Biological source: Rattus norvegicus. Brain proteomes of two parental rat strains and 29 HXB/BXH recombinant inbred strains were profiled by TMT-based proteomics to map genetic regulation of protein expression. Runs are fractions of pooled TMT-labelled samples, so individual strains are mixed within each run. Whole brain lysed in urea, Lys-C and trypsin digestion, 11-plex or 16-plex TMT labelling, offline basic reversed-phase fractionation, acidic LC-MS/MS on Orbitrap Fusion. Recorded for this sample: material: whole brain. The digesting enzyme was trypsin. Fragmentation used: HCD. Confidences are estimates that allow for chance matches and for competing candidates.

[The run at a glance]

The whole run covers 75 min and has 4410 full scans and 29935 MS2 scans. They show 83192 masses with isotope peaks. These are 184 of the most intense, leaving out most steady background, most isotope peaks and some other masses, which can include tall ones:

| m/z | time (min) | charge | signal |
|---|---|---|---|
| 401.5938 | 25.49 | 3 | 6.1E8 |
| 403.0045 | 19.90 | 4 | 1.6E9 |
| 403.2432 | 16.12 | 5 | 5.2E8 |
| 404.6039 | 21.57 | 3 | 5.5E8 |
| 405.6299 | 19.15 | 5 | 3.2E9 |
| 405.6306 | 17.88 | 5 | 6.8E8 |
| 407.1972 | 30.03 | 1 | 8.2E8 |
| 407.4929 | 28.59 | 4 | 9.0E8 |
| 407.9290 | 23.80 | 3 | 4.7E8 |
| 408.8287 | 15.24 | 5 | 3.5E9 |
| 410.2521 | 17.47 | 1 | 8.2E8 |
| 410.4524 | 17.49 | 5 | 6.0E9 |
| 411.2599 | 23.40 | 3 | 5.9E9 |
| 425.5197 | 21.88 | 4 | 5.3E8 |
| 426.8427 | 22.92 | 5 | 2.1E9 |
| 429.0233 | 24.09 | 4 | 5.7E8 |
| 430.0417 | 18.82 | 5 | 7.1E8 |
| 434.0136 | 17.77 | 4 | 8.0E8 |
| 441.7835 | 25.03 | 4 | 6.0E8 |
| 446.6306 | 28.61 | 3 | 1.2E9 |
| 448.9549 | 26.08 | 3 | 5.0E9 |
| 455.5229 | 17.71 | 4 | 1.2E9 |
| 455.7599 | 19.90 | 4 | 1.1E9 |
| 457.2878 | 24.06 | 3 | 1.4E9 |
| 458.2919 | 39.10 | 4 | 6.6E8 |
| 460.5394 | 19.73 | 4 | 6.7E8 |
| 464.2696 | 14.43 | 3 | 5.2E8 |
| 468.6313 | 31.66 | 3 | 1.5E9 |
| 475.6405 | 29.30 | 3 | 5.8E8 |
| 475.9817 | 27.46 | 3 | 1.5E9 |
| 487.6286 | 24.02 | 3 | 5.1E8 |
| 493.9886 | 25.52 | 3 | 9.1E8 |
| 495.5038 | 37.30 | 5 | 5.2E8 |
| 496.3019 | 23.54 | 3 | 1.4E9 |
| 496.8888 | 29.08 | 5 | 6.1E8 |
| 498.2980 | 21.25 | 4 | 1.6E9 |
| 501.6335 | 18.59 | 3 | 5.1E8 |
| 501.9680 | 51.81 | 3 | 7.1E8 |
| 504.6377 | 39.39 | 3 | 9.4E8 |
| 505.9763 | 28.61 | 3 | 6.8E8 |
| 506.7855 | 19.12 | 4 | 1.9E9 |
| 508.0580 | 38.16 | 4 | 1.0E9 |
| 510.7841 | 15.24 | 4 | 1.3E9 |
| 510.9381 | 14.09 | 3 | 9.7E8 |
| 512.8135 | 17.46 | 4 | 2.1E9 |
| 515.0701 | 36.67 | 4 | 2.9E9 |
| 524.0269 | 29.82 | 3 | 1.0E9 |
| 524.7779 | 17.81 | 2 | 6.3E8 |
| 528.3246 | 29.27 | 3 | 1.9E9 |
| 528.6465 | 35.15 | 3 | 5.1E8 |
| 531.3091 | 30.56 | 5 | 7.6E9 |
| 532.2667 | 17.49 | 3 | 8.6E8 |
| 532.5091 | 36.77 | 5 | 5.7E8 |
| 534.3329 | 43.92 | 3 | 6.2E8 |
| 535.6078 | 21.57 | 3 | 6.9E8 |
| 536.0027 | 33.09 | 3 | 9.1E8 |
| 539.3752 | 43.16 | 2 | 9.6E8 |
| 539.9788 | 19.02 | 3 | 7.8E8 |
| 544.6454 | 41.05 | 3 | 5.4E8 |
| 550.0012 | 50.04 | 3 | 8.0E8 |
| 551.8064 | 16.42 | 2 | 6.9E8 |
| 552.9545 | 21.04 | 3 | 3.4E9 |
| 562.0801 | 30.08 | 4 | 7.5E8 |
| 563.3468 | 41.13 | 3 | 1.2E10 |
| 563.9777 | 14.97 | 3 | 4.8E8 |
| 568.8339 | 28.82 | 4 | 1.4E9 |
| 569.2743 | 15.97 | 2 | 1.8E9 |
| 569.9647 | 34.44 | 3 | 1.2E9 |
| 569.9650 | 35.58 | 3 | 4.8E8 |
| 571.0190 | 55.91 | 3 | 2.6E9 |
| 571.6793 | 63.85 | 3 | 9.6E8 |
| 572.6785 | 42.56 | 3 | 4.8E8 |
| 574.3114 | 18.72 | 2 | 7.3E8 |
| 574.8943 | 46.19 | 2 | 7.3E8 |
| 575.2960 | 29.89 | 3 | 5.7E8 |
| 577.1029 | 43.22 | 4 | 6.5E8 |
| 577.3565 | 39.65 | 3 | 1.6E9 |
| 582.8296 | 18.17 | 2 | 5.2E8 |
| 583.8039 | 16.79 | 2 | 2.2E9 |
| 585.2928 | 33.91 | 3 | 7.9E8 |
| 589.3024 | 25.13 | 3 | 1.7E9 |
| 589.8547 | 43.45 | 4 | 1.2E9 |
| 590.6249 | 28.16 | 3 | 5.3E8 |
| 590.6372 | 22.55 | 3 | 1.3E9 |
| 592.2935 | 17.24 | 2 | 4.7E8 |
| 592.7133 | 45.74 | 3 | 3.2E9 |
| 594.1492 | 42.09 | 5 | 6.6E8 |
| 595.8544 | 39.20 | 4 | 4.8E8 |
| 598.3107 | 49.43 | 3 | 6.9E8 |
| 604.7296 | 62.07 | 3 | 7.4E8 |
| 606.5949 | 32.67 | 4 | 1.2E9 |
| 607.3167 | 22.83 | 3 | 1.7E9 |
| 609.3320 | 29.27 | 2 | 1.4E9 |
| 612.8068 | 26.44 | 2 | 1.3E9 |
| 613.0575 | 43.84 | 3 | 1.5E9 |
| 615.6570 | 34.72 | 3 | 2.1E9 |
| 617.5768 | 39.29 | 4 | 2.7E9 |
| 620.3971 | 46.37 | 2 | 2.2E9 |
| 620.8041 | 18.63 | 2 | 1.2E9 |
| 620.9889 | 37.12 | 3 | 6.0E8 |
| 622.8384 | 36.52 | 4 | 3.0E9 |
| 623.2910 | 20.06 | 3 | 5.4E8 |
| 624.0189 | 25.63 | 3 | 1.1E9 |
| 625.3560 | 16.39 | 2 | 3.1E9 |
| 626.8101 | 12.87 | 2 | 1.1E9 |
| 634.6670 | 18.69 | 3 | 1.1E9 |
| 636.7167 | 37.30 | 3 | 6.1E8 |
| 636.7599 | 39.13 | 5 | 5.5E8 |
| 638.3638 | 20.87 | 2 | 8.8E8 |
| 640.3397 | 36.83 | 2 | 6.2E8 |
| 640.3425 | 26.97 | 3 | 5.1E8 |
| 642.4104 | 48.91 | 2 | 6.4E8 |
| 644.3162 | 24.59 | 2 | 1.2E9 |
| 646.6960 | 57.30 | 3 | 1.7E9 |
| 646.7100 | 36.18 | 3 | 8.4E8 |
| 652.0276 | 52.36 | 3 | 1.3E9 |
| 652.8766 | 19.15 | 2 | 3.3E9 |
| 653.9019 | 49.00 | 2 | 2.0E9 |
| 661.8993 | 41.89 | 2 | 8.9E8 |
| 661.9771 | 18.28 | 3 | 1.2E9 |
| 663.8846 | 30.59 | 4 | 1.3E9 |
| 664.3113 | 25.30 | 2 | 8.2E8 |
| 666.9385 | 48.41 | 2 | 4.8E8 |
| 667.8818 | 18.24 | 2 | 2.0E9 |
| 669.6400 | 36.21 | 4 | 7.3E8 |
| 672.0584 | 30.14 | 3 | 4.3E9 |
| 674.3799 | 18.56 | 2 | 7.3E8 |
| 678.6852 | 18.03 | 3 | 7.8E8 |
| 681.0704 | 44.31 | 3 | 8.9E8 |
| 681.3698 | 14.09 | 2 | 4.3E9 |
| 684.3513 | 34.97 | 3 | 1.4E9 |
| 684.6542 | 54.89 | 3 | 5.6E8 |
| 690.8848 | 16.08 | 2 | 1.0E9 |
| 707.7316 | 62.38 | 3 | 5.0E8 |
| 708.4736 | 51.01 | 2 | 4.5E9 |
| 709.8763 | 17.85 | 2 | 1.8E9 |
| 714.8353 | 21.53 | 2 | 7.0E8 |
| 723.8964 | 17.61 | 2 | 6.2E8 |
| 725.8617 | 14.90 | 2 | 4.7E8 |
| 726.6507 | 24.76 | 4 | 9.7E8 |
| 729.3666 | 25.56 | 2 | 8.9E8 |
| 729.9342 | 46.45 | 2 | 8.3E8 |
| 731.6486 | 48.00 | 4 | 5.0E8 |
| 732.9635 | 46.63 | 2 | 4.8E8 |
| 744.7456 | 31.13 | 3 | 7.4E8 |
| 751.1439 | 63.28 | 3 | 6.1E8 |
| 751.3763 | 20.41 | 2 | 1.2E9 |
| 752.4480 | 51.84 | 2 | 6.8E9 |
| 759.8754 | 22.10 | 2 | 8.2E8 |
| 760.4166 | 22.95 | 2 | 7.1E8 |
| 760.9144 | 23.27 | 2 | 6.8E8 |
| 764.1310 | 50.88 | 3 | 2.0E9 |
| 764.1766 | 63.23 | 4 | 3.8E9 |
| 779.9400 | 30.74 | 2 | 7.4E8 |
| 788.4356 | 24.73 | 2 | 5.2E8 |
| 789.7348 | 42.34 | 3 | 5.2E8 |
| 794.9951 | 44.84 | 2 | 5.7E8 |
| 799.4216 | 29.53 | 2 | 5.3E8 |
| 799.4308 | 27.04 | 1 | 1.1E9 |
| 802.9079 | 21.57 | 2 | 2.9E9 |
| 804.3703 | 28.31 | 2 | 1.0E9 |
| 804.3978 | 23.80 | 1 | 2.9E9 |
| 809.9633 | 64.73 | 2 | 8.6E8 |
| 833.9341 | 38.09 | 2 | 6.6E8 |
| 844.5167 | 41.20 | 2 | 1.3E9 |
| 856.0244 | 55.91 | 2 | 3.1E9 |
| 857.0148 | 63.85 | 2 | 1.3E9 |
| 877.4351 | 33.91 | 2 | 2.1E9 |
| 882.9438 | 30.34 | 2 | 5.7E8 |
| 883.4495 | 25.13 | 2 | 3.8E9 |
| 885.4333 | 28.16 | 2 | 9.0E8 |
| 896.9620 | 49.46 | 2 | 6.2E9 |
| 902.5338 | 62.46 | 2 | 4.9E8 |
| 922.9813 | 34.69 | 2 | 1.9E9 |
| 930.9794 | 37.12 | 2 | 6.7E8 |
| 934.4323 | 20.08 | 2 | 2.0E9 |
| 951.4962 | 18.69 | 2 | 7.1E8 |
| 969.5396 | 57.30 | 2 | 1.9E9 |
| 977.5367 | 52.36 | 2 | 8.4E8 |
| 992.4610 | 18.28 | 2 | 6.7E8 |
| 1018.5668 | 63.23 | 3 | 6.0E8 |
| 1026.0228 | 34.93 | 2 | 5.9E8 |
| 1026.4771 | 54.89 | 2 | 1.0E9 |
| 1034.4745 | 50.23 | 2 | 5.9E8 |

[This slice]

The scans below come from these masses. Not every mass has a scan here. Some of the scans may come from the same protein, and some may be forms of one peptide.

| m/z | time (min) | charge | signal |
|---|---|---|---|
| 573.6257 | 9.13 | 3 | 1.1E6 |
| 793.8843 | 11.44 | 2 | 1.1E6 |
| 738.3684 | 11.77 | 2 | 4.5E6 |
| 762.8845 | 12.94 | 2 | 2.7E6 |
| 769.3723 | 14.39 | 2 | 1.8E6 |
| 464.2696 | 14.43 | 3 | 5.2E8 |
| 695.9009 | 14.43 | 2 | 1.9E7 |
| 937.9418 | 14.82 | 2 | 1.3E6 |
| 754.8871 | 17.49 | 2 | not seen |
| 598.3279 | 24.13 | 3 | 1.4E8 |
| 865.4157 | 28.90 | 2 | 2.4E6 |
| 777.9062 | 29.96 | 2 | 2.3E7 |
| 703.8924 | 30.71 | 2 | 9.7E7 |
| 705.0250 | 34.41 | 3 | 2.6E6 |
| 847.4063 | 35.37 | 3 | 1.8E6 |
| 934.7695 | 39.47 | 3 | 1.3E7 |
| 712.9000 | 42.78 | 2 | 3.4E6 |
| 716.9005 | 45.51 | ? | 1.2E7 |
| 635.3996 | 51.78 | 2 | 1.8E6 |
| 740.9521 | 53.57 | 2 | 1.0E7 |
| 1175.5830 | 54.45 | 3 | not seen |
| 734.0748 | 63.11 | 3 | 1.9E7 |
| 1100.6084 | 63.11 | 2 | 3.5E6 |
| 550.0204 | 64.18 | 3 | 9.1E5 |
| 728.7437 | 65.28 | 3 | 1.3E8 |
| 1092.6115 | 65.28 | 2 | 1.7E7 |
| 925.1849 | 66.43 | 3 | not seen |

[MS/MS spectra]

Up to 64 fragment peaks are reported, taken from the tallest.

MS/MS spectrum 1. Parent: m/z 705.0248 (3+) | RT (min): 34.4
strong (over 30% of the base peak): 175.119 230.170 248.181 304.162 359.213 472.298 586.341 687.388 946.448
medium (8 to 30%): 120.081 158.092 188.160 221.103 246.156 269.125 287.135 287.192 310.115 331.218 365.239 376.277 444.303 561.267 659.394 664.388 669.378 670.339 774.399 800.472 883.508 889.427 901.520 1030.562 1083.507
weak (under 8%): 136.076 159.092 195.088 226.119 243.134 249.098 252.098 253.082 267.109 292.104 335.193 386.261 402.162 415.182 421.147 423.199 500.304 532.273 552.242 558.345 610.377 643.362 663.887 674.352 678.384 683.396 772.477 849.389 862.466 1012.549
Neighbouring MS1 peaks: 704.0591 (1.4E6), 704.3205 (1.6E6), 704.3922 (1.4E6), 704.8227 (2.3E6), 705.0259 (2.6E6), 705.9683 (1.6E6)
Ion assignments: 158.092 = y1-NH3, 175.119 = y1, 195.088 = HG internal, 230.170 = intact tag, 243.134 = LE internal, 249.098 = EH-H2O internal, 267.109 = EH internal, 287.135 = y2-NH3, 304.162 = y2, 310.115 = HGD internal, 331.218 = a1, 359.213 = b1, 402.162 = y3-NH3, 415.182 = GDLE internal, 423.199 = HGDL internal, 444.303 = a2, 472.298 = b2, 532.273 = y4, 558.345 = a3, 586.341 = b3, 659.394 = a4, 669.378 = b4-H2O, 670.339 = b10++, 687.388 = b4, 772.477 = a5, 774.399 = y6, 800.472 = b5, 883.508 = b6-H2O, 889.427 = y7, 901.520 = b6, 946.448 = y8, 1012.549 = b7-H2O, 1030.562 = b7, 1083.507 = y9
Top hit: [+229.1629]-EINTLTEHGDLELDER
Estimated confidence: 0.99
Source protein: Zinc finger ZZ-type and EF-hand domain containing 1 (Zzef1, D3ZG78)

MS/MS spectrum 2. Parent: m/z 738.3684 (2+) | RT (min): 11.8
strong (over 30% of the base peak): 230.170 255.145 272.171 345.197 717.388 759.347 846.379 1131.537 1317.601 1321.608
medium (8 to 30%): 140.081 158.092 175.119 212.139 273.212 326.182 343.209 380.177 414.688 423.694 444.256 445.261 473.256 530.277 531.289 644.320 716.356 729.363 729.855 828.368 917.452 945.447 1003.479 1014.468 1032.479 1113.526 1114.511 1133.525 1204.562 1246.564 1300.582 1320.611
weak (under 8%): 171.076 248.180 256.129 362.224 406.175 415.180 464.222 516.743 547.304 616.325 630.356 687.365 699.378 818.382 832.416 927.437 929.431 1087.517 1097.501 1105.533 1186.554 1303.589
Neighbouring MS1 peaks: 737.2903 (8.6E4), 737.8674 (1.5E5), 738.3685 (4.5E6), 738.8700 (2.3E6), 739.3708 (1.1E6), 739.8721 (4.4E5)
Ion assignments: 158.092 = y1-NH3, 175.119 = y1, 230.170 = intact tag, 255.145 = y2-NH3, 272.171 = y2, 326.182 = y3-NH3, 343.209 = y3, 345.197 = b1, 444.256 = y4, 445.261 = a2, 473.256 = b2, 530.277 = b3, 531.289 = y5, 616.325 = a4, 630.356 = y6, 644.320 = b4, 699.378 = y7-H2O, 717.388 = y7, 729.363 = precursor-H2O++, 729.855 = precursor-NH3++, 759.347 = b5, 818.382 = a6, 828.368 = b6-H2O, 832.416 = y8, 846.379 = b6, 917.452 = a7, 927.437 = b7-H2O, 929.431 = y9-NH3, 945.447 = b7, 1003.479 = y10, 1014.468 = b8-H2O, 1032.479 = b8, 1105.533 = a9, 1113.526 = y11-H2O, 1114.511 = y11-NH3, 1131.537 = y11, 1133.525 = b9, 1186.554 = b10-H2O, 1204.562 = b10
Top hit: [+229.1629]-DQGNDSVSTAPR
Estimated confidence: 0.99
Source protein: Oxidation resistance protein 1 (Oxr1, Q4V8B0)

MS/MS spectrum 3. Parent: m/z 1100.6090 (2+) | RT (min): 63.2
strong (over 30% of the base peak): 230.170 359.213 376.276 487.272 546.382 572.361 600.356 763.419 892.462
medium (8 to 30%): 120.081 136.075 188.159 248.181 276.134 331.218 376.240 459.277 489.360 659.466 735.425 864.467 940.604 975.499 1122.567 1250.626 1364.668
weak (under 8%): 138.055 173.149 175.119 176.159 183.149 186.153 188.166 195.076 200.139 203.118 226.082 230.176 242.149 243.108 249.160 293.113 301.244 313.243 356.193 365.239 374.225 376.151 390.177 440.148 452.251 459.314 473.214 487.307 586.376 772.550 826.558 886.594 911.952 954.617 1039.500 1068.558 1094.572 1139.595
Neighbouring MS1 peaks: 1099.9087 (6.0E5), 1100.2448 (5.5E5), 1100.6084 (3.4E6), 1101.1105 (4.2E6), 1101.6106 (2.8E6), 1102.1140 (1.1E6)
Ion assignments: 120.081 = imm F, 136.075 = imm Y, 230.170 = intact tag, 242.149 = QL internal, 243.108 = QN internal, 276.134 = FQ internal, 293.113 = YE internal, 331.218 = a1, 356.193 = QNI internal, 359.213 = b1, 376.276 = y1, 390.177 = FQN internal, 440.148 = YEM[+15.9949] internal, 459.277 = a2, 487.272 = b2, 489.360 = y2, 546.382 = y3, 572.361 = a3, 600.356 = b3, 659.466 = y4, 735.425 = a4, 763.419 = b4, 772.550 = y5, 864.467 = a5, 886.594 = y6, 892.462 = b5, 975.499 = b6-CH4SO, 1039.500 = b6, 1122.567 = b7-CH4SO, 1250.626 = b8-CH4SO, 1364.668 = b9-CH4SO
Top hit: [+229.1629]-EQLYEM[+15.9949]FQNILGIK[+229.1629]
Estimated confidence: 0.99
Source protein: Calcium-dependent secretion activator 1 (Cadps, Q62717)

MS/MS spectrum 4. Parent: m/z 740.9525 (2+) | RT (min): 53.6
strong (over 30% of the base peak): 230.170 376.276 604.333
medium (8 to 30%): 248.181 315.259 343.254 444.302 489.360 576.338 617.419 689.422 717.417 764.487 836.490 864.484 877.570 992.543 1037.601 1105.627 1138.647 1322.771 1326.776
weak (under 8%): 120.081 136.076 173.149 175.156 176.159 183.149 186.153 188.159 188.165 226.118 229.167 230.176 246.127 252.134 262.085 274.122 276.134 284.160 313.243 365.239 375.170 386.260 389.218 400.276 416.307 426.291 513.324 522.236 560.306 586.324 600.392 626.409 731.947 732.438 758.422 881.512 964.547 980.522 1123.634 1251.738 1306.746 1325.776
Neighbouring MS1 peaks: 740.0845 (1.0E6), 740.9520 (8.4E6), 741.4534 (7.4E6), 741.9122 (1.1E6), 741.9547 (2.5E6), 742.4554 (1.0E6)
Ion assignments: 120.081 = imm F, 230.170 = intact tag, 246.127 = C[+57.0215]L-CO internal, 262.085 = TC[+57.0215] internal, 274.122 = C[+57.0215]L internal, 276.134 = FQ internal, 315.259 = a1, 343.254 = b1, 375.170 = TC[+57.0215]L internal, 376.276 = y1, 389.218 = LFQ internal, 416.307 = a2, 426.291 = b2-H2O, 444.302 = b2, 489.360 = y2, 522.236 = TC[+57.0215]LF internal, 576.338 = a3, 586.324 = b3-H2O, 600.392 = y3-NH3, 604.333 = b3, 617.419 = y3, 689.422 = a4, 717.417 = b4, 731.947 = precursor-H2O++, 732.438 = precursor-NH3++, 764.487 = y4, 836.490 = a5, 864.484 = b5, 877.570 = y5, 964.547 = a6, 992.543 = b6, 1037.601 = y6, 1105.627 = b7, 1138.647 = y7
Top hit: [+229.1629]-LTC[+57.0215]LFQLK[+229.1629]
Estimated confidence: 0.99
Source protein: Ubiquitin-protein ligase E3C (Ube3c, D3ZHB7)

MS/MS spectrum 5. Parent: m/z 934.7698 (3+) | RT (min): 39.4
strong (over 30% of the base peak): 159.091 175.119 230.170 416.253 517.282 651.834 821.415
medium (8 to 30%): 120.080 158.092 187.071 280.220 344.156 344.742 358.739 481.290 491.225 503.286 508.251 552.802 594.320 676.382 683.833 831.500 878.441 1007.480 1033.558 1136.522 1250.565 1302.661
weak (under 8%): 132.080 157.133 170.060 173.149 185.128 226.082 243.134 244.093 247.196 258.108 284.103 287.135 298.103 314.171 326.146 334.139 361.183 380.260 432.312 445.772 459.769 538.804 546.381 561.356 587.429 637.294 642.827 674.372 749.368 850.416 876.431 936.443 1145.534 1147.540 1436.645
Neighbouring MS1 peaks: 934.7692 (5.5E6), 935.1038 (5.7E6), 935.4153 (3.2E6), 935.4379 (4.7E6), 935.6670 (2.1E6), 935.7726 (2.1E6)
Ion assignments: 120.080 = imm F, 157.133 = AL-CO internal, 158.092 = y1-NH3, 159.091 = imm W, 175.119 = y1, 185.128 = AL internal, 187.071 = DA internal, 226.082 = NE-H2O internal, 230.170 = intact tag, 243.134 = LE internal, 244.093 = NE internal, 258.108 = ADA internal, 287.135 = y2-NH3, 314.171 = ALE internal, 334.139 = EFG internal, 344.156 = y3-NH3, 358.739 = b2++, 361.183 = y3, 416.253 = b3++, 459.769 = b4++, 491.225 = y4-NH3, 508.251 = y4, 517.282 = b5++, 552.802 = b6++, 587.429 = b1, 637.294 = y5, 683.833 = b8++, 821.415 = y7, 831.500 = b3, 936.443 = y8, 1007.480 = y9, 1033.558 = b5, 1136.522 = y10, 1250.565 = y11, 1302.661 = b8-CH4SO, 1436.645 = y12
Top hit: [+229.1629]-K[+229.1629]EDSDAM[+15.9949]DWNEADALEFGER
Estimated confidence: 0.99
Source protein: Olfactory marker protein (Omp, P08523)

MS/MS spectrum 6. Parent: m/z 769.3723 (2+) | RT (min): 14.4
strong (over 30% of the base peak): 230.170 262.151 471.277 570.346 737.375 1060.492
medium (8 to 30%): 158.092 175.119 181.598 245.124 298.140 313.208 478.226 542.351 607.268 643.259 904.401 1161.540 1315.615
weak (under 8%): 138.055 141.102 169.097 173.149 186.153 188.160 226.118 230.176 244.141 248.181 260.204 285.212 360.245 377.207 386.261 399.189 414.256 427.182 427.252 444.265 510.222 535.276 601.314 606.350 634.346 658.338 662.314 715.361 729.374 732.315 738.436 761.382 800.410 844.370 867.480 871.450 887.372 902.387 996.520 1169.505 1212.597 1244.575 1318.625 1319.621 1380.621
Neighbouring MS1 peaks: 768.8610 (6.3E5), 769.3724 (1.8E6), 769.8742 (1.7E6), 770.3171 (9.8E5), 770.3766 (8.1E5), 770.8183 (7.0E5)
Ion assignments: 158.092 = y1-NH3, 175.119 = y1, 230.170 = intact tag, 244.141 = y2-H2O, 245.124 = y2-NH3, 262.151 = y2, 298.140 = PAE internal, 377.207 = b1, 414.256 = b2-CH4SO, 427.182 = PAEE internal, 471.277 = b3-CH4SO, 478.226 = y4, 535.276 = b3, 570.346 = b4-CH4SO, 606.350 = a4, 607.268 = y5, 634.346 = b4, 643.259 = PAEETD internal, 737.375 = precursor-CH4SO++, 738.436 = b6-CH4SO, 867.480 = b7-CH4SO, 887.372 = y8-NH3, 904.401 = y8, 996.520 = b8-CH4SO, 1060.492 = y10, 1161.540 = y11, 1212.597 = b10-CH4SO
Top hit: [+229.1629]-M[+15.9949]TGVPAEETDSR
Estimated confidence: 0.99
Source protein: Oxidation resistance protein 1 (Oxr1, Q4V8B0)

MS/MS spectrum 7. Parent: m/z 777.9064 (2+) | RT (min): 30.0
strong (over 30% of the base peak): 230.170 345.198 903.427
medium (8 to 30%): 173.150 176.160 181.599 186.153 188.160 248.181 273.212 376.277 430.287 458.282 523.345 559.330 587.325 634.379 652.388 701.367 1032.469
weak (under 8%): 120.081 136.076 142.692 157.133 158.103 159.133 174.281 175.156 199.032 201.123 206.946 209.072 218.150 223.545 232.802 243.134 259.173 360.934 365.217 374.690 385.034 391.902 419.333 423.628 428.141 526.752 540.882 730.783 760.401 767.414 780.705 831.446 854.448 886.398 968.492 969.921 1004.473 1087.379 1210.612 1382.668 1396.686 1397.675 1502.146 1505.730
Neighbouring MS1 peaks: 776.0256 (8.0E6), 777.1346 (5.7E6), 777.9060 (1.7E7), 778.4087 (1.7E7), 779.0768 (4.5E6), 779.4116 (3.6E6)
Ion assignments: 120.081 = imm F, 230.170 = intact tag, 243.134 = LE internal, 345.198 = b1, 376.277 = y1, 430.287 = a2, 458.282 = b2, 523.345 = y2, 559.330 = a3, 587.325 = b3, 634.379 = y3-H2O, 652.388 = y3, 701.367 = b4, 767.414 = y4, 854.448 = y5, 886.398 = b6-NH3, 903.427 = b6, 968.492 = y6, 1004.473 = a7, 1032.469 = b7, 1210.612 = y8
Top hit: [+229.1629]-DLENSDEFK[+229.1629]
Estimated confidence: 0.99
Source protein: BMP/retinoic acid-inducible neural-specific protein 1 (Brinp1, Q925T8)

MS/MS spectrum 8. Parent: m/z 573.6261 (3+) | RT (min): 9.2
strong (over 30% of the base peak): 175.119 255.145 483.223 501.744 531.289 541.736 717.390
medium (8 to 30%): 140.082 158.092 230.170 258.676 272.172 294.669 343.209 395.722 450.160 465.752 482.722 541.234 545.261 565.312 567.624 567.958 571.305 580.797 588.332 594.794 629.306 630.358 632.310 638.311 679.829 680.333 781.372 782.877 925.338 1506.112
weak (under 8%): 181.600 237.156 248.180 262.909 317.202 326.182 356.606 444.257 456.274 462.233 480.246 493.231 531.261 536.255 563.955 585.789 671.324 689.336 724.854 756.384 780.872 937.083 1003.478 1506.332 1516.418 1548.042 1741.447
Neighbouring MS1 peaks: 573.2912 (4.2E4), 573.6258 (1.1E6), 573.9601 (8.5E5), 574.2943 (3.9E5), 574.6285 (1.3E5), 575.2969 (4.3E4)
Compared with scan 2, the neutral mass is about 243.13 Da heavier. The peaks in common include scan 2's y1, y2, y3, y4, y5, y6, y7 and y10. Shifted by that mass: scan 2's b1 to 588.332 (b3 here).
Ion assignments: 158.092 = y1-NH3, 175.119 = y1, 230.170 = intact tag, 237.156 = b2++, 255.145 = y2-NH3, 272.172 = y2, 294.669 = b3++, 317.202 = b1, 326.182 = y3-NH3, 343.209 = y3, 444.257 = y4, 456.274 = b2-NH3, 493.231 = b7-NH3++, 501.744 = b7++, 531.289 = y5, 536.255 = b8-H2O++, 545.261 = b8++, 567.624 = precursor-H2O+++, 567.958 = precursor-H2O+++ M+1, 571.305 = b3-NH3, 585.789 = b9-H2O++, 588.332 = b3, 594.794 = b9++, 629.306 = b10-H2O++, 630.358 = y6, 638.311 = b10++, 679.829 = b11-H2O++, 680.333 = b11-H2O++ M+1, 717.390 = y7, 756.384 = b5-NH3, 1003.478 = y10
Top hit: [+229.1629]-SRDQGNDSVSTAPR
Estimated confidence: 0.99
Source protein: Oxidation resistance protein 1 (Oxr1, Q4V8B0)

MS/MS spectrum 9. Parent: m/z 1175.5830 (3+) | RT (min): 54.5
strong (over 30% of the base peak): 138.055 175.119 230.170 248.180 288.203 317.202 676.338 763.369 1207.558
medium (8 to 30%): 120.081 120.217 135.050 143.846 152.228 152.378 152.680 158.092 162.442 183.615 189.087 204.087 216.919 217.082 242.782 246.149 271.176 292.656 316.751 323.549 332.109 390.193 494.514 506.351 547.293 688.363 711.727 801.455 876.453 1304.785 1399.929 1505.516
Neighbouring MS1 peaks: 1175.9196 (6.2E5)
Ion assignments: 120.081 = imm F, 158.092 = y1-NH3, 175.119 = y1, 189.087 = ES-CO internal, 217.082 = ES internal, 230.170 = intact tag, 271.176 = y2-NH3, 288.203 = y2, 317.202 = b1, 332.109 = SED internal, 547.293 = b3, 676.338 = b4, 688.363 = y6, 763.369 = b5, 801.455 = y7, 876.453 = b6, 1207.558 = b9
Top hit: [+229.1629]-STEESLSEDVFTESELSPIREELPSSELR
Estimated confidence: 0.90
Source protein: Oxidation resistance protein 1 (Oxr1, Q4V8B0)

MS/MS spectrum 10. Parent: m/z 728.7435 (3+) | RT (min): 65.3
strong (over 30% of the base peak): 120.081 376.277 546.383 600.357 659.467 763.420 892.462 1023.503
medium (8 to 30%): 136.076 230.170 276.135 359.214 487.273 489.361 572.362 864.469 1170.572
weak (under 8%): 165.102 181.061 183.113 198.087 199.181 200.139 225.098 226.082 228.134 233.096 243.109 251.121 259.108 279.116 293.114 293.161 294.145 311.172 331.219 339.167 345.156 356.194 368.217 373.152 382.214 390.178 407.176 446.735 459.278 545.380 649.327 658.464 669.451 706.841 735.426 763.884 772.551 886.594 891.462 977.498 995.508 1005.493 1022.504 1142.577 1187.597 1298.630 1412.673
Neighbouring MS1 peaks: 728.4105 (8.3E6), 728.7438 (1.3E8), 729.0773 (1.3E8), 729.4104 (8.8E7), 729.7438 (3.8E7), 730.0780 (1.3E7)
Relative to scan 3, this peptide measures about 15.99 Da lighter. Recurring here: that scan's b4, b5, y1, y2, y3, y4, y5 and y6. Moved by the same mass: that scan's b6 to 1023.503.
Ion assignments: 120.081 = imm F, 136.076 = imm Y, 200.139 = NI-CO internal, 228.134 = NI internal, 230.170 = intact tag, 243.109 = QN internal, 251.121 = MF-CO internal, 276.135 = FQ internal, 279.116 = MF internal, 293.114 = YE internal, 331.219 = a1, 356.194 = QNI internal, 359.214 = b1, 376.277 = y1, 390.178 = FQN internal, 407.176 = MFQ internal, 459.278 = a2, 487.273 = b2, 489.361 = y2, 546.383 = y3, 572.362 = a3, 600.357 = b3, 659.467 = y4, 735.426 = a4, 763.420 = b4, 772.551 = y5, 864.469 = a5, 886.594 = y6, 892.462 = b5, 995.508 = a6, 1005.493 = b6-H2O, 1023.503 = b6, 1142.577 = a7, 1170.572 = b7, 1298.630 = b8, 1412.673 = b9
Top hit: [+229.1629]-EQLYEMFQNILGIK[+229.1629]
Estimated confidence: 0.99
Source protein: Calcium-dependent secretion activator 1 (Cadps, Q62717)

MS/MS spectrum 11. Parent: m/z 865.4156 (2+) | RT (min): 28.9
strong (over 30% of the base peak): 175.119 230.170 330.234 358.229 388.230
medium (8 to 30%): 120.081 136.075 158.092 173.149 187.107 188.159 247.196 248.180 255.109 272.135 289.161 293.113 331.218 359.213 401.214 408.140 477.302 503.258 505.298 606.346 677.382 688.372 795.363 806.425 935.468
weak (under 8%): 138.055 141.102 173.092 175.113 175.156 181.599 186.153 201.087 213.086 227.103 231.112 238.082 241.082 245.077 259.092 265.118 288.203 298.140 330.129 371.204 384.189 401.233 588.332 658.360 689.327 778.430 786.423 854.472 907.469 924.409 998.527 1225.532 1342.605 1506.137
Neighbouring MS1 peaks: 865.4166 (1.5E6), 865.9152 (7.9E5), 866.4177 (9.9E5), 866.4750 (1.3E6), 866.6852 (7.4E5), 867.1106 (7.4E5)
Ion assignments: 120.081 = imm F, 136.075 = imm Y, 158.092 = y1-NH3, 173.092 = TA internal, 175.119 = y1, 201.087 = AE internal, 230.170 = intact tag, 241.082 = EE-H2O internal, 245.077 = ED internal, 259.092 = EE internal, 265.118 = EY-CO internal, 272.135 = y2-NH3, 289.161 = y2, 293.113 = EY internal, 330.129 = AEE internal, 330.234 = a1, 358.229 = b1, 371.204 = y3-NH3, 388.230 = y3, 408.140 = YED internal, 477.302 = a2, 503.258 = y4, 505.298 = b2, 588.332 = b3-H2O, 606.346 = b3, 677.382 = b4, 778.430 = a5, 795.363 = y6, 806.425 = b5, 907.469 = a6, 924.409 = y7, 935.468 = b6, 1225.532 = y10, 1342.605 = b9
Top hit: [+229.1629]-QFTAEEYEDVNR
Estimated confidence: 0.99
Source protein: Phospholipid-transporting ATPase (Atp11b, A0A8I6ATU1)

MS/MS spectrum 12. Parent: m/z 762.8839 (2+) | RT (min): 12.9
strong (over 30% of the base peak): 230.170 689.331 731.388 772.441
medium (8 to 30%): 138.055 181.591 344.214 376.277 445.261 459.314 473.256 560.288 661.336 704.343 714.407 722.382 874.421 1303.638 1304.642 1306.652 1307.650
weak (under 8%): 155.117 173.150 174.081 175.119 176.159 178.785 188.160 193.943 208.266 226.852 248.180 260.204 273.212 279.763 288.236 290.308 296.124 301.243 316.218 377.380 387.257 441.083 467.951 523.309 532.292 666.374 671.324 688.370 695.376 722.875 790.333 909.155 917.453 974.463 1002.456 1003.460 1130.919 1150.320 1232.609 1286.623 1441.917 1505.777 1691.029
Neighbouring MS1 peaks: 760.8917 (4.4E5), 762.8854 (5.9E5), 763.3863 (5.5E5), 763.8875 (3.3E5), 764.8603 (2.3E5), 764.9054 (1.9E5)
Ion assignments: 230.170 = intact tag, 316.218 = a1, 344.214 = b1, 376.277 = y1, 445.261 = a2, 459.314 = y2-CH4SO, 473.256 = b2, 523.309 = y2, 532.292 = a3, 560.288 = b3, 661.336 = a4, 671.324 = b4-H2O, 689.331 = b4, 772.441 = y5-CH4SO, 974.463 = a7, 1002.456 = b7, 1003.460 = b7 M+1
Top hit: [+229.1629]-NESEPSEM[+15.9949]K[+229.1629]
Estimated confidence: 0.99
Source protein: Rho GTPase activating protein 32 (Arhgap32, A0ABK0LN08)

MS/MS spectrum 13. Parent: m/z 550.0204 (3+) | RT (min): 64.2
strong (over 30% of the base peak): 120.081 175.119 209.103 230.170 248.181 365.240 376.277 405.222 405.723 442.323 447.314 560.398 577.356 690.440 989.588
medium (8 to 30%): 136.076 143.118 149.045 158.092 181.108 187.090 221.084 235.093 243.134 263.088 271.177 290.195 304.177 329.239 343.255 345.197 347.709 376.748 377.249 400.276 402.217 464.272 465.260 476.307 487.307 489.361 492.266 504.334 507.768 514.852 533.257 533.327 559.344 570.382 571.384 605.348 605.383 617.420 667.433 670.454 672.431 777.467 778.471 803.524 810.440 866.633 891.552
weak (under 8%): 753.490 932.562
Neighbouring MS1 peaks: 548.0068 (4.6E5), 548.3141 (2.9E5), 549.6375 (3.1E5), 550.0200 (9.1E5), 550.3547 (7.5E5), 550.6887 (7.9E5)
Ion assignments: 120.081 = imm F, 230.170 = intact tag, 376.277 = y1, 447.314 = y2, 476.307 = b2, 559.344 = b3-H2O, 560.398 = y3, 577.356 = b3, 672.431 = b4-H2O, 690.440 = b4, 803.524 = b5, 932.562 = b6, 989.588 = b7
Top hit: [+229.1629]-FVTILEGVLAK[+229.1629]
Estimated confidence: 0.98
Source protein: Calcium-dependent secretion activator 1 (Cadps, Q62717)

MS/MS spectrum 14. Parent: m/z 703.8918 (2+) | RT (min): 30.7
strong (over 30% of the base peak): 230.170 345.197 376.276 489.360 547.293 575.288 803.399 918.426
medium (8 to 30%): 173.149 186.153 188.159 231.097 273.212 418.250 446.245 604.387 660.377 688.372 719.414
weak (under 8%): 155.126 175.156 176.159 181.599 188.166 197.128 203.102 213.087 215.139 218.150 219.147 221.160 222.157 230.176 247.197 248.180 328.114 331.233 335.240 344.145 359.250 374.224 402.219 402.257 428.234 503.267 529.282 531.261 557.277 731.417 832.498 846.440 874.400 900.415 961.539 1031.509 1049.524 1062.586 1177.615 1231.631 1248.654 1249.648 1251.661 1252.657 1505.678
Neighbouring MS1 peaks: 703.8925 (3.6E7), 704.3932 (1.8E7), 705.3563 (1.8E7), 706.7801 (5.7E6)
Ion assignments: 203.102 = TE-CO internal, 213.087 = TE-H2O internal, 230.170 = intact tag, 231.097 = TE internal, 344.145 = IDD internal, 345.197 = b1, 359.250 = y1-NH3, 376.276 = y1, 418.250 = a2, 428.234 = b2-H2O, 446.245 = b2, 489.360 = y2, 547.293 = a3, 557.277 = b3-H2O, 575.288 = b3, 604.387 = y3, 660.377 = a4, 688.372 = b4, 719.414 = y4, 803.399 = b5, 832.498 = y5, 900.415 = b6-H2O, 918.426 = b6, 961.539 = y6, 1031.509 = b7, 1062.586 = y7
Top hit: [+229.1629]-DTEIDDLK[+229.1629]
Estimated confidence: 0.99
Source protein: Syntaphilin (Snph, B5DF41)

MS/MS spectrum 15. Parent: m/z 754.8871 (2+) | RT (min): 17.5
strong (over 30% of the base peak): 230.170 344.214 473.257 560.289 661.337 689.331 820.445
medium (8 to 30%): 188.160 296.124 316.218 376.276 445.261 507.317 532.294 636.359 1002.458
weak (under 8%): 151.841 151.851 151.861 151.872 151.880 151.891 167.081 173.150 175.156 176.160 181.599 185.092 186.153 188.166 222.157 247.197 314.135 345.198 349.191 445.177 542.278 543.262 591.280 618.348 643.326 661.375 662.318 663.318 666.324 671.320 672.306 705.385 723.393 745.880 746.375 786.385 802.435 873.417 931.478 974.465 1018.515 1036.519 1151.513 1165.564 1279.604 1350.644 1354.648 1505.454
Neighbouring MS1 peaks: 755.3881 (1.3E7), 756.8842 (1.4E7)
Against scan 12, the neutral mass is about 15.99 Da lighter. The peaks in common include scan 12's b1, b2, b3, b4, b7 and y1. Moved by the same mass: that scan's y2 to 507.317.
Ion assignments: 167.081 = PS-H2O internal, 185.092 = PS internal, 230.170 = intact tag, 296.124 = SEP-H2O internal, 314.135 = SEP internal, 316.218 = a1, 344.214 = b1, 376.276 = y1, 445.177 = PSEM internal, 445.261 = a2, 473.257 = b2, 507.317 = y2, 532.294 = a3, 542.278 = b3-H2O, 543.262 = b3-NH3, 560.289 = b3, 618.348 = y3-H2O, 636.359 = y3, 661.337 = a4, 671.320 = b4-H2O, 672.306 = b4-NH3, 689.331 = b4, 705.385 = y4-H2O, 723.393 = y4, 745.880 = precursor-H2O++, 746.375 = precursor-NH3++, 786.385 = b5, 802.435 = y5-H2O, 820.445 = y5, 873.417 = b6, 931.478 = y6-H2O, 974.465 = a7, 1002.458 = b7, 1018.515 = y7-H2O, 1036.519 = y7, 1165.564 = y8
Top hit: [+229.1629]-NESEPSEMK[+229.1629]
Estimated confidence: 0.99
Source protein: Rho GTPase activating protein 32 (Arhgap32, A0ABK0LN08)

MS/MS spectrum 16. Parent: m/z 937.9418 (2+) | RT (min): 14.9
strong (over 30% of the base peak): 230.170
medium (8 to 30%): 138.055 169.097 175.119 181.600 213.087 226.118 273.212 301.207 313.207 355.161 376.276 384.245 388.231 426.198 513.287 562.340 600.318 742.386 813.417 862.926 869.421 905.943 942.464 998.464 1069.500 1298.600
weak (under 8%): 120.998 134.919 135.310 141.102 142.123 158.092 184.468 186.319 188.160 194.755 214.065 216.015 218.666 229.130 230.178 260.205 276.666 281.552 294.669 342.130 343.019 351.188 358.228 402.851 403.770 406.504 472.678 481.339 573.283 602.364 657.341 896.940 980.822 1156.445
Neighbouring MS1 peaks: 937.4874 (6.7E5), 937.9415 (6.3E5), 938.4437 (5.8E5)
Ion assignments: 158.092 = y1-NH3, 175.119 = y1, 229.130 = y2-NH3, 230.170 = intact tag, 384.245 = b2-CH4SO, 388.231 = y4, 513.287 = b3-CH4SO, 600.318 = b4-CH4SO, 657.341 = b5-CH4SO, 742.386 = y8, 813.417 = y9, 869.421 = b7-CH4SO, 905.943 = precursor-CH4SO++, 942.464 = y10, 998.464 = b8-CH4SO, 1069.500 = b9-CH4SO, 1298.600 = y14
Top hit: [+229.1629]-M[+15.9949]AESGPDEAPAGEAAAR
Estimated confidence: 0.90
Source protein: Oxidation resistance protein 1 (Oxr1, Q4V8B0)

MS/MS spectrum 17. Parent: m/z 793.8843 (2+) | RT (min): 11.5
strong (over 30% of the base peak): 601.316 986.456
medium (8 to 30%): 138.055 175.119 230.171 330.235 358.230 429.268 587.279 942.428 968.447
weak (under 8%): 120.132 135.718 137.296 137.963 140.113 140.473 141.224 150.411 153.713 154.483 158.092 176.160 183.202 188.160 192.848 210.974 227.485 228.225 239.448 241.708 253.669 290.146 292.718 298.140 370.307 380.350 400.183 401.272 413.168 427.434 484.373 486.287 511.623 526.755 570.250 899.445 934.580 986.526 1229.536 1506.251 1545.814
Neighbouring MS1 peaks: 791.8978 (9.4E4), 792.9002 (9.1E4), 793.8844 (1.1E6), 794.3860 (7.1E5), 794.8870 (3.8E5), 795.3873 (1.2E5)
Ion assignments: 158.092 = y1-NH3, 175.119 = y1, 230.171 = intact tag, 290.146 = y2, 298.140 = PAE internal, 330.235 = a1, 358.230 = b1, 400.183 = PSNT internal, 401.272 = a2, 413.168 = PAED internal, 429.268 = b2, 486.287 = b3, 570.250 = y5-NH3, 587.279 = y5, 601.316 = b4, 899.445 = b7, 968.447 = y9-H2O, 986.456 = y9, 1229.536 = y12
Top hit: [+229.1629]-QAGDPSNTPAEDR
Estimated confidence: 0.99
Source protein: Syntaphilin (Snph, B5DF41)

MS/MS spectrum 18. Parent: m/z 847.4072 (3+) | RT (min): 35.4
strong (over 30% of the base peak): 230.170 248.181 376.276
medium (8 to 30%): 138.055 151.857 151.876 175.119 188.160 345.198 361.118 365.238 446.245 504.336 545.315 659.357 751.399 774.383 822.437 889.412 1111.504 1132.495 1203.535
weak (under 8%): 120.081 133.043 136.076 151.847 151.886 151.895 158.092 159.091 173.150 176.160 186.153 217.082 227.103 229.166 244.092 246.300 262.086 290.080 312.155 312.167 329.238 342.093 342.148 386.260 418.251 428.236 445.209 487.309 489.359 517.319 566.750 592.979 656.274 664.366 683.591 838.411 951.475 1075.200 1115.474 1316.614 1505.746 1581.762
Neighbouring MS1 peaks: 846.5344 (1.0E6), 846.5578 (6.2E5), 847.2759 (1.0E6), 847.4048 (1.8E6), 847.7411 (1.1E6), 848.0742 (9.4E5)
Ion assignments: 133.043 = imm C(cam), 230.170 = intact tag, 244.092 = DQ internal, 262.086 = C[+57.0215]E-CO internal, 290.080 = C[+57.0215]E internal, 361.118 = C[+57.0215]EA internal, 376.276 = y1, 418.251 = a2, 428.236 = b2-H2O, 446.245 = b2, 487.309 = y2-NH3, 504.336 = y2, 517.319 = a3, 545.315 = b3, 659.357 = b4, 664.366 = y3, 751.399 = y4, 774.383 = b5, 822.437 = y5, 889.412 = b6, 951.475 = y6, 1111.504 = y7, 1115.474 = b8-NH3, 1132.495 = b8, 1203.535 = b9, 1316.614 = b10
Top hit: [+229.1629]-SEVNDDQDAILC[+57.0215]EASC[+57.0215]QK[+229.1629]
Estimated confidence: 0.99
Source protein: Pygopus 2 (Pygo2, F7FJP2)

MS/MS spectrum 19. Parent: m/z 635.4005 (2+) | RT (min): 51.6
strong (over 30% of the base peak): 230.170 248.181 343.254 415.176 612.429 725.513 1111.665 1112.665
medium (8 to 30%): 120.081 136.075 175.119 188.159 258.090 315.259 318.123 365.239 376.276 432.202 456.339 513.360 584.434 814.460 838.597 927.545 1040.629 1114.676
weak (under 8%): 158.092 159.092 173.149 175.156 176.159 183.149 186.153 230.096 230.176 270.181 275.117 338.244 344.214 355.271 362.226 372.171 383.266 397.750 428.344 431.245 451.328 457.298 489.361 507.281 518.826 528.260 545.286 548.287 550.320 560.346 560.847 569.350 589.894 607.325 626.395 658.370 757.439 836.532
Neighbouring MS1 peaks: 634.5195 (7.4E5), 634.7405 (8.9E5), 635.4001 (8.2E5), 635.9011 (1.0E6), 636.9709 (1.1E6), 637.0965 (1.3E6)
Ion assignments: 158.092 = y1-NH3, 175.119 = y1, 230.096 = PC[+57.0215]-CO internal, 230.170 = intact tag, 258.090 = PC[+57.0215] internal, 270.181 = LGV internal, 315.259 = a1, 318.123 = y2-NH3, 343.254 = b1, 383.266 = LGVL internal, 415.176 = y3-NH3, 428.344 = a2, 432.202 = y3, 456.339 = b2, 513.360 = b3, 528.260 = y4-NH3, 545.286 = y4, 584.434 = a4, 612.429 = b4, 626.395 = precursor-H2O++, 658.370 = y5, 725.513 = b5, 757.439 = y6, 814.460 = y7, 838.597 = b6, 927.545 = y8
Top hit: [+229.1629]-LLGVLLPC[+57.0215]R
Estimated confidence: 0.99
Source protein: [Pyruvate dehydrogenase [acetyl-transferring]]-phosphatase 2, mitochondrial (Pdp2, O88484)

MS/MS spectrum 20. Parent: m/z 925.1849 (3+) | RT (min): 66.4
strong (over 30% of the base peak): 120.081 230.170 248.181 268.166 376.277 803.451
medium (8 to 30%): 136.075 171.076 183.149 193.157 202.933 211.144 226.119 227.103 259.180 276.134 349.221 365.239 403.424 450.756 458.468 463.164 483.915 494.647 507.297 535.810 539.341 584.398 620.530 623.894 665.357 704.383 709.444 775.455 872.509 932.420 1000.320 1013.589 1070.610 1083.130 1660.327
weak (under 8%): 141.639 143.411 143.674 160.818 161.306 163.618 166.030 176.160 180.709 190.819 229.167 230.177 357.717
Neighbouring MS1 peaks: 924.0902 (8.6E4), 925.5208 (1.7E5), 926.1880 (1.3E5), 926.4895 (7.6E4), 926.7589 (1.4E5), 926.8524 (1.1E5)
Ion assignments: 120.081 = imm F, 136.075 = imm Y, 230.170 = intact tag, 268.166 = PIG internal, 276.134 = AGF internal, 376.277 = y1, 539.341 = y2, 704.383 = b4, 709.444 = y4, 775.455 = a5, 803.451 = b5, 872.509 = y5, 1013.589 = b7, 1070.610 = b8
Top hit: [+229.1629]-ETPFVPIGMAGFAAIVAYGLYK[+229.1629]
Estimated confidence: 0.90
Source protein: HIG1 domain family member 1A, mitochondrial (Higd1a, Q8VH49)

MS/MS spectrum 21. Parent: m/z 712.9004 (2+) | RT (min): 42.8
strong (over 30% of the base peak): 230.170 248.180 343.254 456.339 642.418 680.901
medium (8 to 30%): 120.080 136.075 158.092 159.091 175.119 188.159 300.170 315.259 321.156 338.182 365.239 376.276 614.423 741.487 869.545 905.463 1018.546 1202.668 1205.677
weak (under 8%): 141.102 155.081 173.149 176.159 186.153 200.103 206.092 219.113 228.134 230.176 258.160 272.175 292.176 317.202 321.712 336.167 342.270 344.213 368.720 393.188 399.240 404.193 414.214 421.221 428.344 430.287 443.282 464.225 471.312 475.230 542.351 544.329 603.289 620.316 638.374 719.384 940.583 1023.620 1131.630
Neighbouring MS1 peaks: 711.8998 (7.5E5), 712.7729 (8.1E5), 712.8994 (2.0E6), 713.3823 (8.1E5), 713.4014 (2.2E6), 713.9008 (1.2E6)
Ion assignments: 136.075 = imm Y, 158.092 = y1-NH3, 159.091 = imm W, 175.119 = y1, 230.170 = intact tag, 315.259 = a1, 321.156 = y2-NH3, 338.182 = y2, 343.254 = b1, 399.240 = LWV internal, 414.214 = WVQ internal, 421.221 = y3-CH4SO, 428.344 = a2, 456.339 = b2, 614.423 = a3, 620.316 = y5-CH4SO, 642.418 = b3, 680.901 = precursor-CH4SO++, 719.384 = y6-CH4SO, 741.487 = b4, 869.545 = b5, 905.463 = y7-CH4SO, 940.583 = b6, 1018.546 = y8-CH4SO, 1023.620 = b7-CH4SO
Top hit: [+229.1629]-ILWVQAM[+15.9949]YR
Estimated confidence: 0.99
Source protein: Calcium-dependent secretion activator 1 (Cadps, Q62717)

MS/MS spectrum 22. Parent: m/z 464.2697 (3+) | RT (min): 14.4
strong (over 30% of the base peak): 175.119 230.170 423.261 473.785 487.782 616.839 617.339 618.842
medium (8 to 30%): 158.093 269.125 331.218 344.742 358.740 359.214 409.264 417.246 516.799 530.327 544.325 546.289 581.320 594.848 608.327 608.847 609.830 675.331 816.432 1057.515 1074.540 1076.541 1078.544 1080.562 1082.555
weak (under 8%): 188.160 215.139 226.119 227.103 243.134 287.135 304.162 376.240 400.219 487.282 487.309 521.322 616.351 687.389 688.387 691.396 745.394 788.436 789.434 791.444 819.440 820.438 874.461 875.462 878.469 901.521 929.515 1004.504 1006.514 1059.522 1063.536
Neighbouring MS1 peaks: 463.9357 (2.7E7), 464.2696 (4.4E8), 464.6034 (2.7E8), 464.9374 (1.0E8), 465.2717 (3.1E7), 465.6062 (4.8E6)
Ion assignments: 158.093 = y1-NH3, 175.119 = y1, 230.170 = intact tag, 287.135 = y2-NH3, 304.162 = y2, 331.218 = a1, 358.740 = b2++, 359.214 = b1, 400.219 = y3-NH3, 417.246 = y3, 423.261 = b3++, 487.782 = b4++, 516.799 = y6++, 544.325 = b5++, 546.289 = y4, 608.847 = b6++, 616.351 = K[+229.1629]EE internal, 675.331 = y5
Top hit: [+229.1629]-EK[+229.1629]EELER
Estimated confidence: 0.99
Source protein: Calcium-dependent secretion activator 1 (Cadps, Q62717)

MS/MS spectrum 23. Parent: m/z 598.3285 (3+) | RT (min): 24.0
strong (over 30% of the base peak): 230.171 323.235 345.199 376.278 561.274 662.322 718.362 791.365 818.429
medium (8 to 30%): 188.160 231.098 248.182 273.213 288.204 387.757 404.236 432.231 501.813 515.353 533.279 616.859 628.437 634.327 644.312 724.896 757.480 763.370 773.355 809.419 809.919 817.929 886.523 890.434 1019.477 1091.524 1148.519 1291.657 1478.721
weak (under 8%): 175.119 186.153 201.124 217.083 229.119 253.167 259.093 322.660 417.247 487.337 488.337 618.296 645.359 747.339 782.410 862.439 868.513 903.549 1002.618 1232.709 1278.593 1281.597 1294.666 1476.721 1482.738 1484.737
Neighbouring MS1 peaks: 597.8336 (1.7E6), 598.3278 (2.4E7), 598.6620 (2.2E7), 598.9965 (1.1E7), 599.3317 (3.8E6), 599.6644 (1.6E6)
Ion assignments: 201.124 = EV-CO internal, 217.083 = SE internal, 229.119 = EV internal, 230.171 = intact tag, 231.098 = ET internal, 259.093 = EE internal, 323.235 = y3++, 345.199 = b1, 376.278 = y1, 387.757 = y4++, 404.236 = a2, 432.231 = b2, 501.813 = y6++, 515.353 = y2-NH3, 533.279 = a3, 561.274 = b3, 616.859 = y8++, 628.437 = y3-NH3, 634.327 = a4, 644.312 = b4-H2O, 662.322 = b4, 724.896 = y10++, 757.480 = y4-NH3, 763.370 = a5, 773.355 = b5-H2O, 791.365 = b5, 862.439 = a6, 886.523 = y5-NH3, 890.434 = b6, 903.549 = y5, 1002.618 = y6, 1019.477 = b7, 1148.519 = b8, 1232.709 = y8
Top hit: [+229.1629]-DSETEVEELRK[+229.1629]
Estimated confidence: 0.99
Source protein: Oxidation resistance protein 1 (Oxr1, Q4V8B0)

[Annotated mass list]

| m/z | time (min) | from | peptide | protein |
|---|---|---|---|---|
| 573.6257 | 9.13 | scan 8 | [+229.1629]-SRDQGNDSVSTAPR | Oxr1 |
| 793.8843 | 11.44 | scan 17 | [+229.1629]-QAGDPSNTPAEDR | Snph |
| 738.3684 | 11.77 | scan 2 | [+229.1629]-DQGNDSVSTAPR | Oxr1 |
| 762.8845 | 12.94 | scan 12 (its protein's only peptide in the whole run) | [+229.1629]-NESEPSEM[+15.9949]K[+229.1629] | Arhgap32 (rests on one peptide) |
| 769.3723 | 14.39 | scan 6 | [+229.1629]-M[+15.9949]TGVPAEETDSR | Oxr1 |
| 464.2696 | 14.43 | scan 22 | [+229.1629]-EK[+229.1629]EELER | Cadps |
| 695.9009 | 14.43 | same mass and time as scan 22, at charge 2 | [+229.1629]-EK[+229.1629]EELER | Cadps |
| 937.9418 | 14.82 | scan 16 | [+229.1629]-M[+15.9949]AESGPDEAPAGEAAAR | Oxr1 |
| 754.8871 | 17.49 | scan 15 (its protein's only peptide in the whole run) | [+229.1629]-NESEPSEMK[+229.1629] | Arhgap32 (rests on one peptide) |
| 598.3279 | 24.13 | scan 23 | [+229.1629]-DSETEVEELRK[+229.1629] | Oxr1 |
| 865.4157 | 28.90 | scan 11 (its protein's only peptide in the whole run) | [+229.1629]-QFTAEEYEDVNR | Atp11b (rests on one peptide) |
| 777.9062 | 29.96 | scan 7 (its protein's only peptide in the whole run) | [+229.1629]-DLENSDEFK[+229.1629] | Brinp1 (rests on one peptide) |
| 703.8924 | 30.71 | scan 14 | [+229.1629]-DTEIDDLK[+229.1629] | Snph |
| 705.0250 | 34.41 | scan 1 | [+229.1629]-EINTLTEHGDLELDER | Zzef1 |
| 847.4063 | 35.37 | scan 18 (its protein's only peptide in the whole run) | [+229.1629]-SEVNDDQDAILC[+57.0215]EASC[+57.0215]QK[+229.1629] | Pygo2 (rests on one peptide) |
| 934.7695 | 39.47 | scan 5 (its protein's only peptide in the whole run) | [+229.1629]-K[+229.1629]EDSDAM[+15.9949]DWNEADALEFGER | Omp (rests on one peptide) |
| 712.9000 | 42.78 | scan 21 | [+229.1629]-ILWVQAM[+15.9949]YR | Cadps |
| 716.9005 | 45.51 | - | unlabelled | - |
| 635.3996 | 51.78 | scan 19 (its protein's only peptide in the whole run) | [+229.1629]-LLGVLLPC[+57.0215]R | Pdp2 (rests on one peptide) |
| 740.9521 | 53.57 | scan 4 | [+229.1629]-LTC[+57.0215]LFQLK[+229.1629] | Ube3c |
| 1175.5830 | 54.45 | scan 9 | [+229.1629]-STEESLSEDVFTESELSPIREELPSSELR | Oxr1 |
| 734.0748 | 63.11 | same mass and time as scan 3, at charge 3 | [+229.1629]-EQLYEM[+15.9949]FQNILGIK[+229.1629] | Cadps |
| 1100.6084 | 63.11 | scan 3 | [+229.1629]-EQLYEM[+15.9949]FQNILGIK[+229.1629] | Cadps |
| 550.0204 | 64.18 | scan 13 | [+229.1629]-FVTILEGVLAK[+229.1629] | Cadps |
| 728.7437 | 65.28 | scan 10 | [+229.1629]-EQLYEMFQNILGIK[+229.1629] | Cadps |
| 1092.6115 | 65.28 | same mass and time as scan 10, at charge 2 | [+229.1629]-EQLYEMFQNILGIK[+229.1629] | Cadps |
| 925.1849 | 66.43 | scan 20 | [+229.1629]-ETPFVPIGMAGFAAIVAYGLYK[+229.1629] | Higd1a |

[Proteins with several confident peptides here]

- Scans 2, 6, 8, 9, 16 and 23: 6 peptides of Oxidation resistance protein 1 (Oxr1, Q4V8B0). These scans cover residues 297-351, 487-497 and 626-642 of its 839 residues.
- Scans 3, 10, 13, 21 and 22: 4 peptides of Calcium-dependent secretion activator 1 (Cadps, Q62717). These scans cover residues 99-105, 269-282, 611-619 and 1121-1131 of its 1289 residues.
- Scans 14 and 17: 2 peptides of Syntaphilin (Snph, B5DF41). These scans cover residues 104-111 and 228-240 of its 504 residues.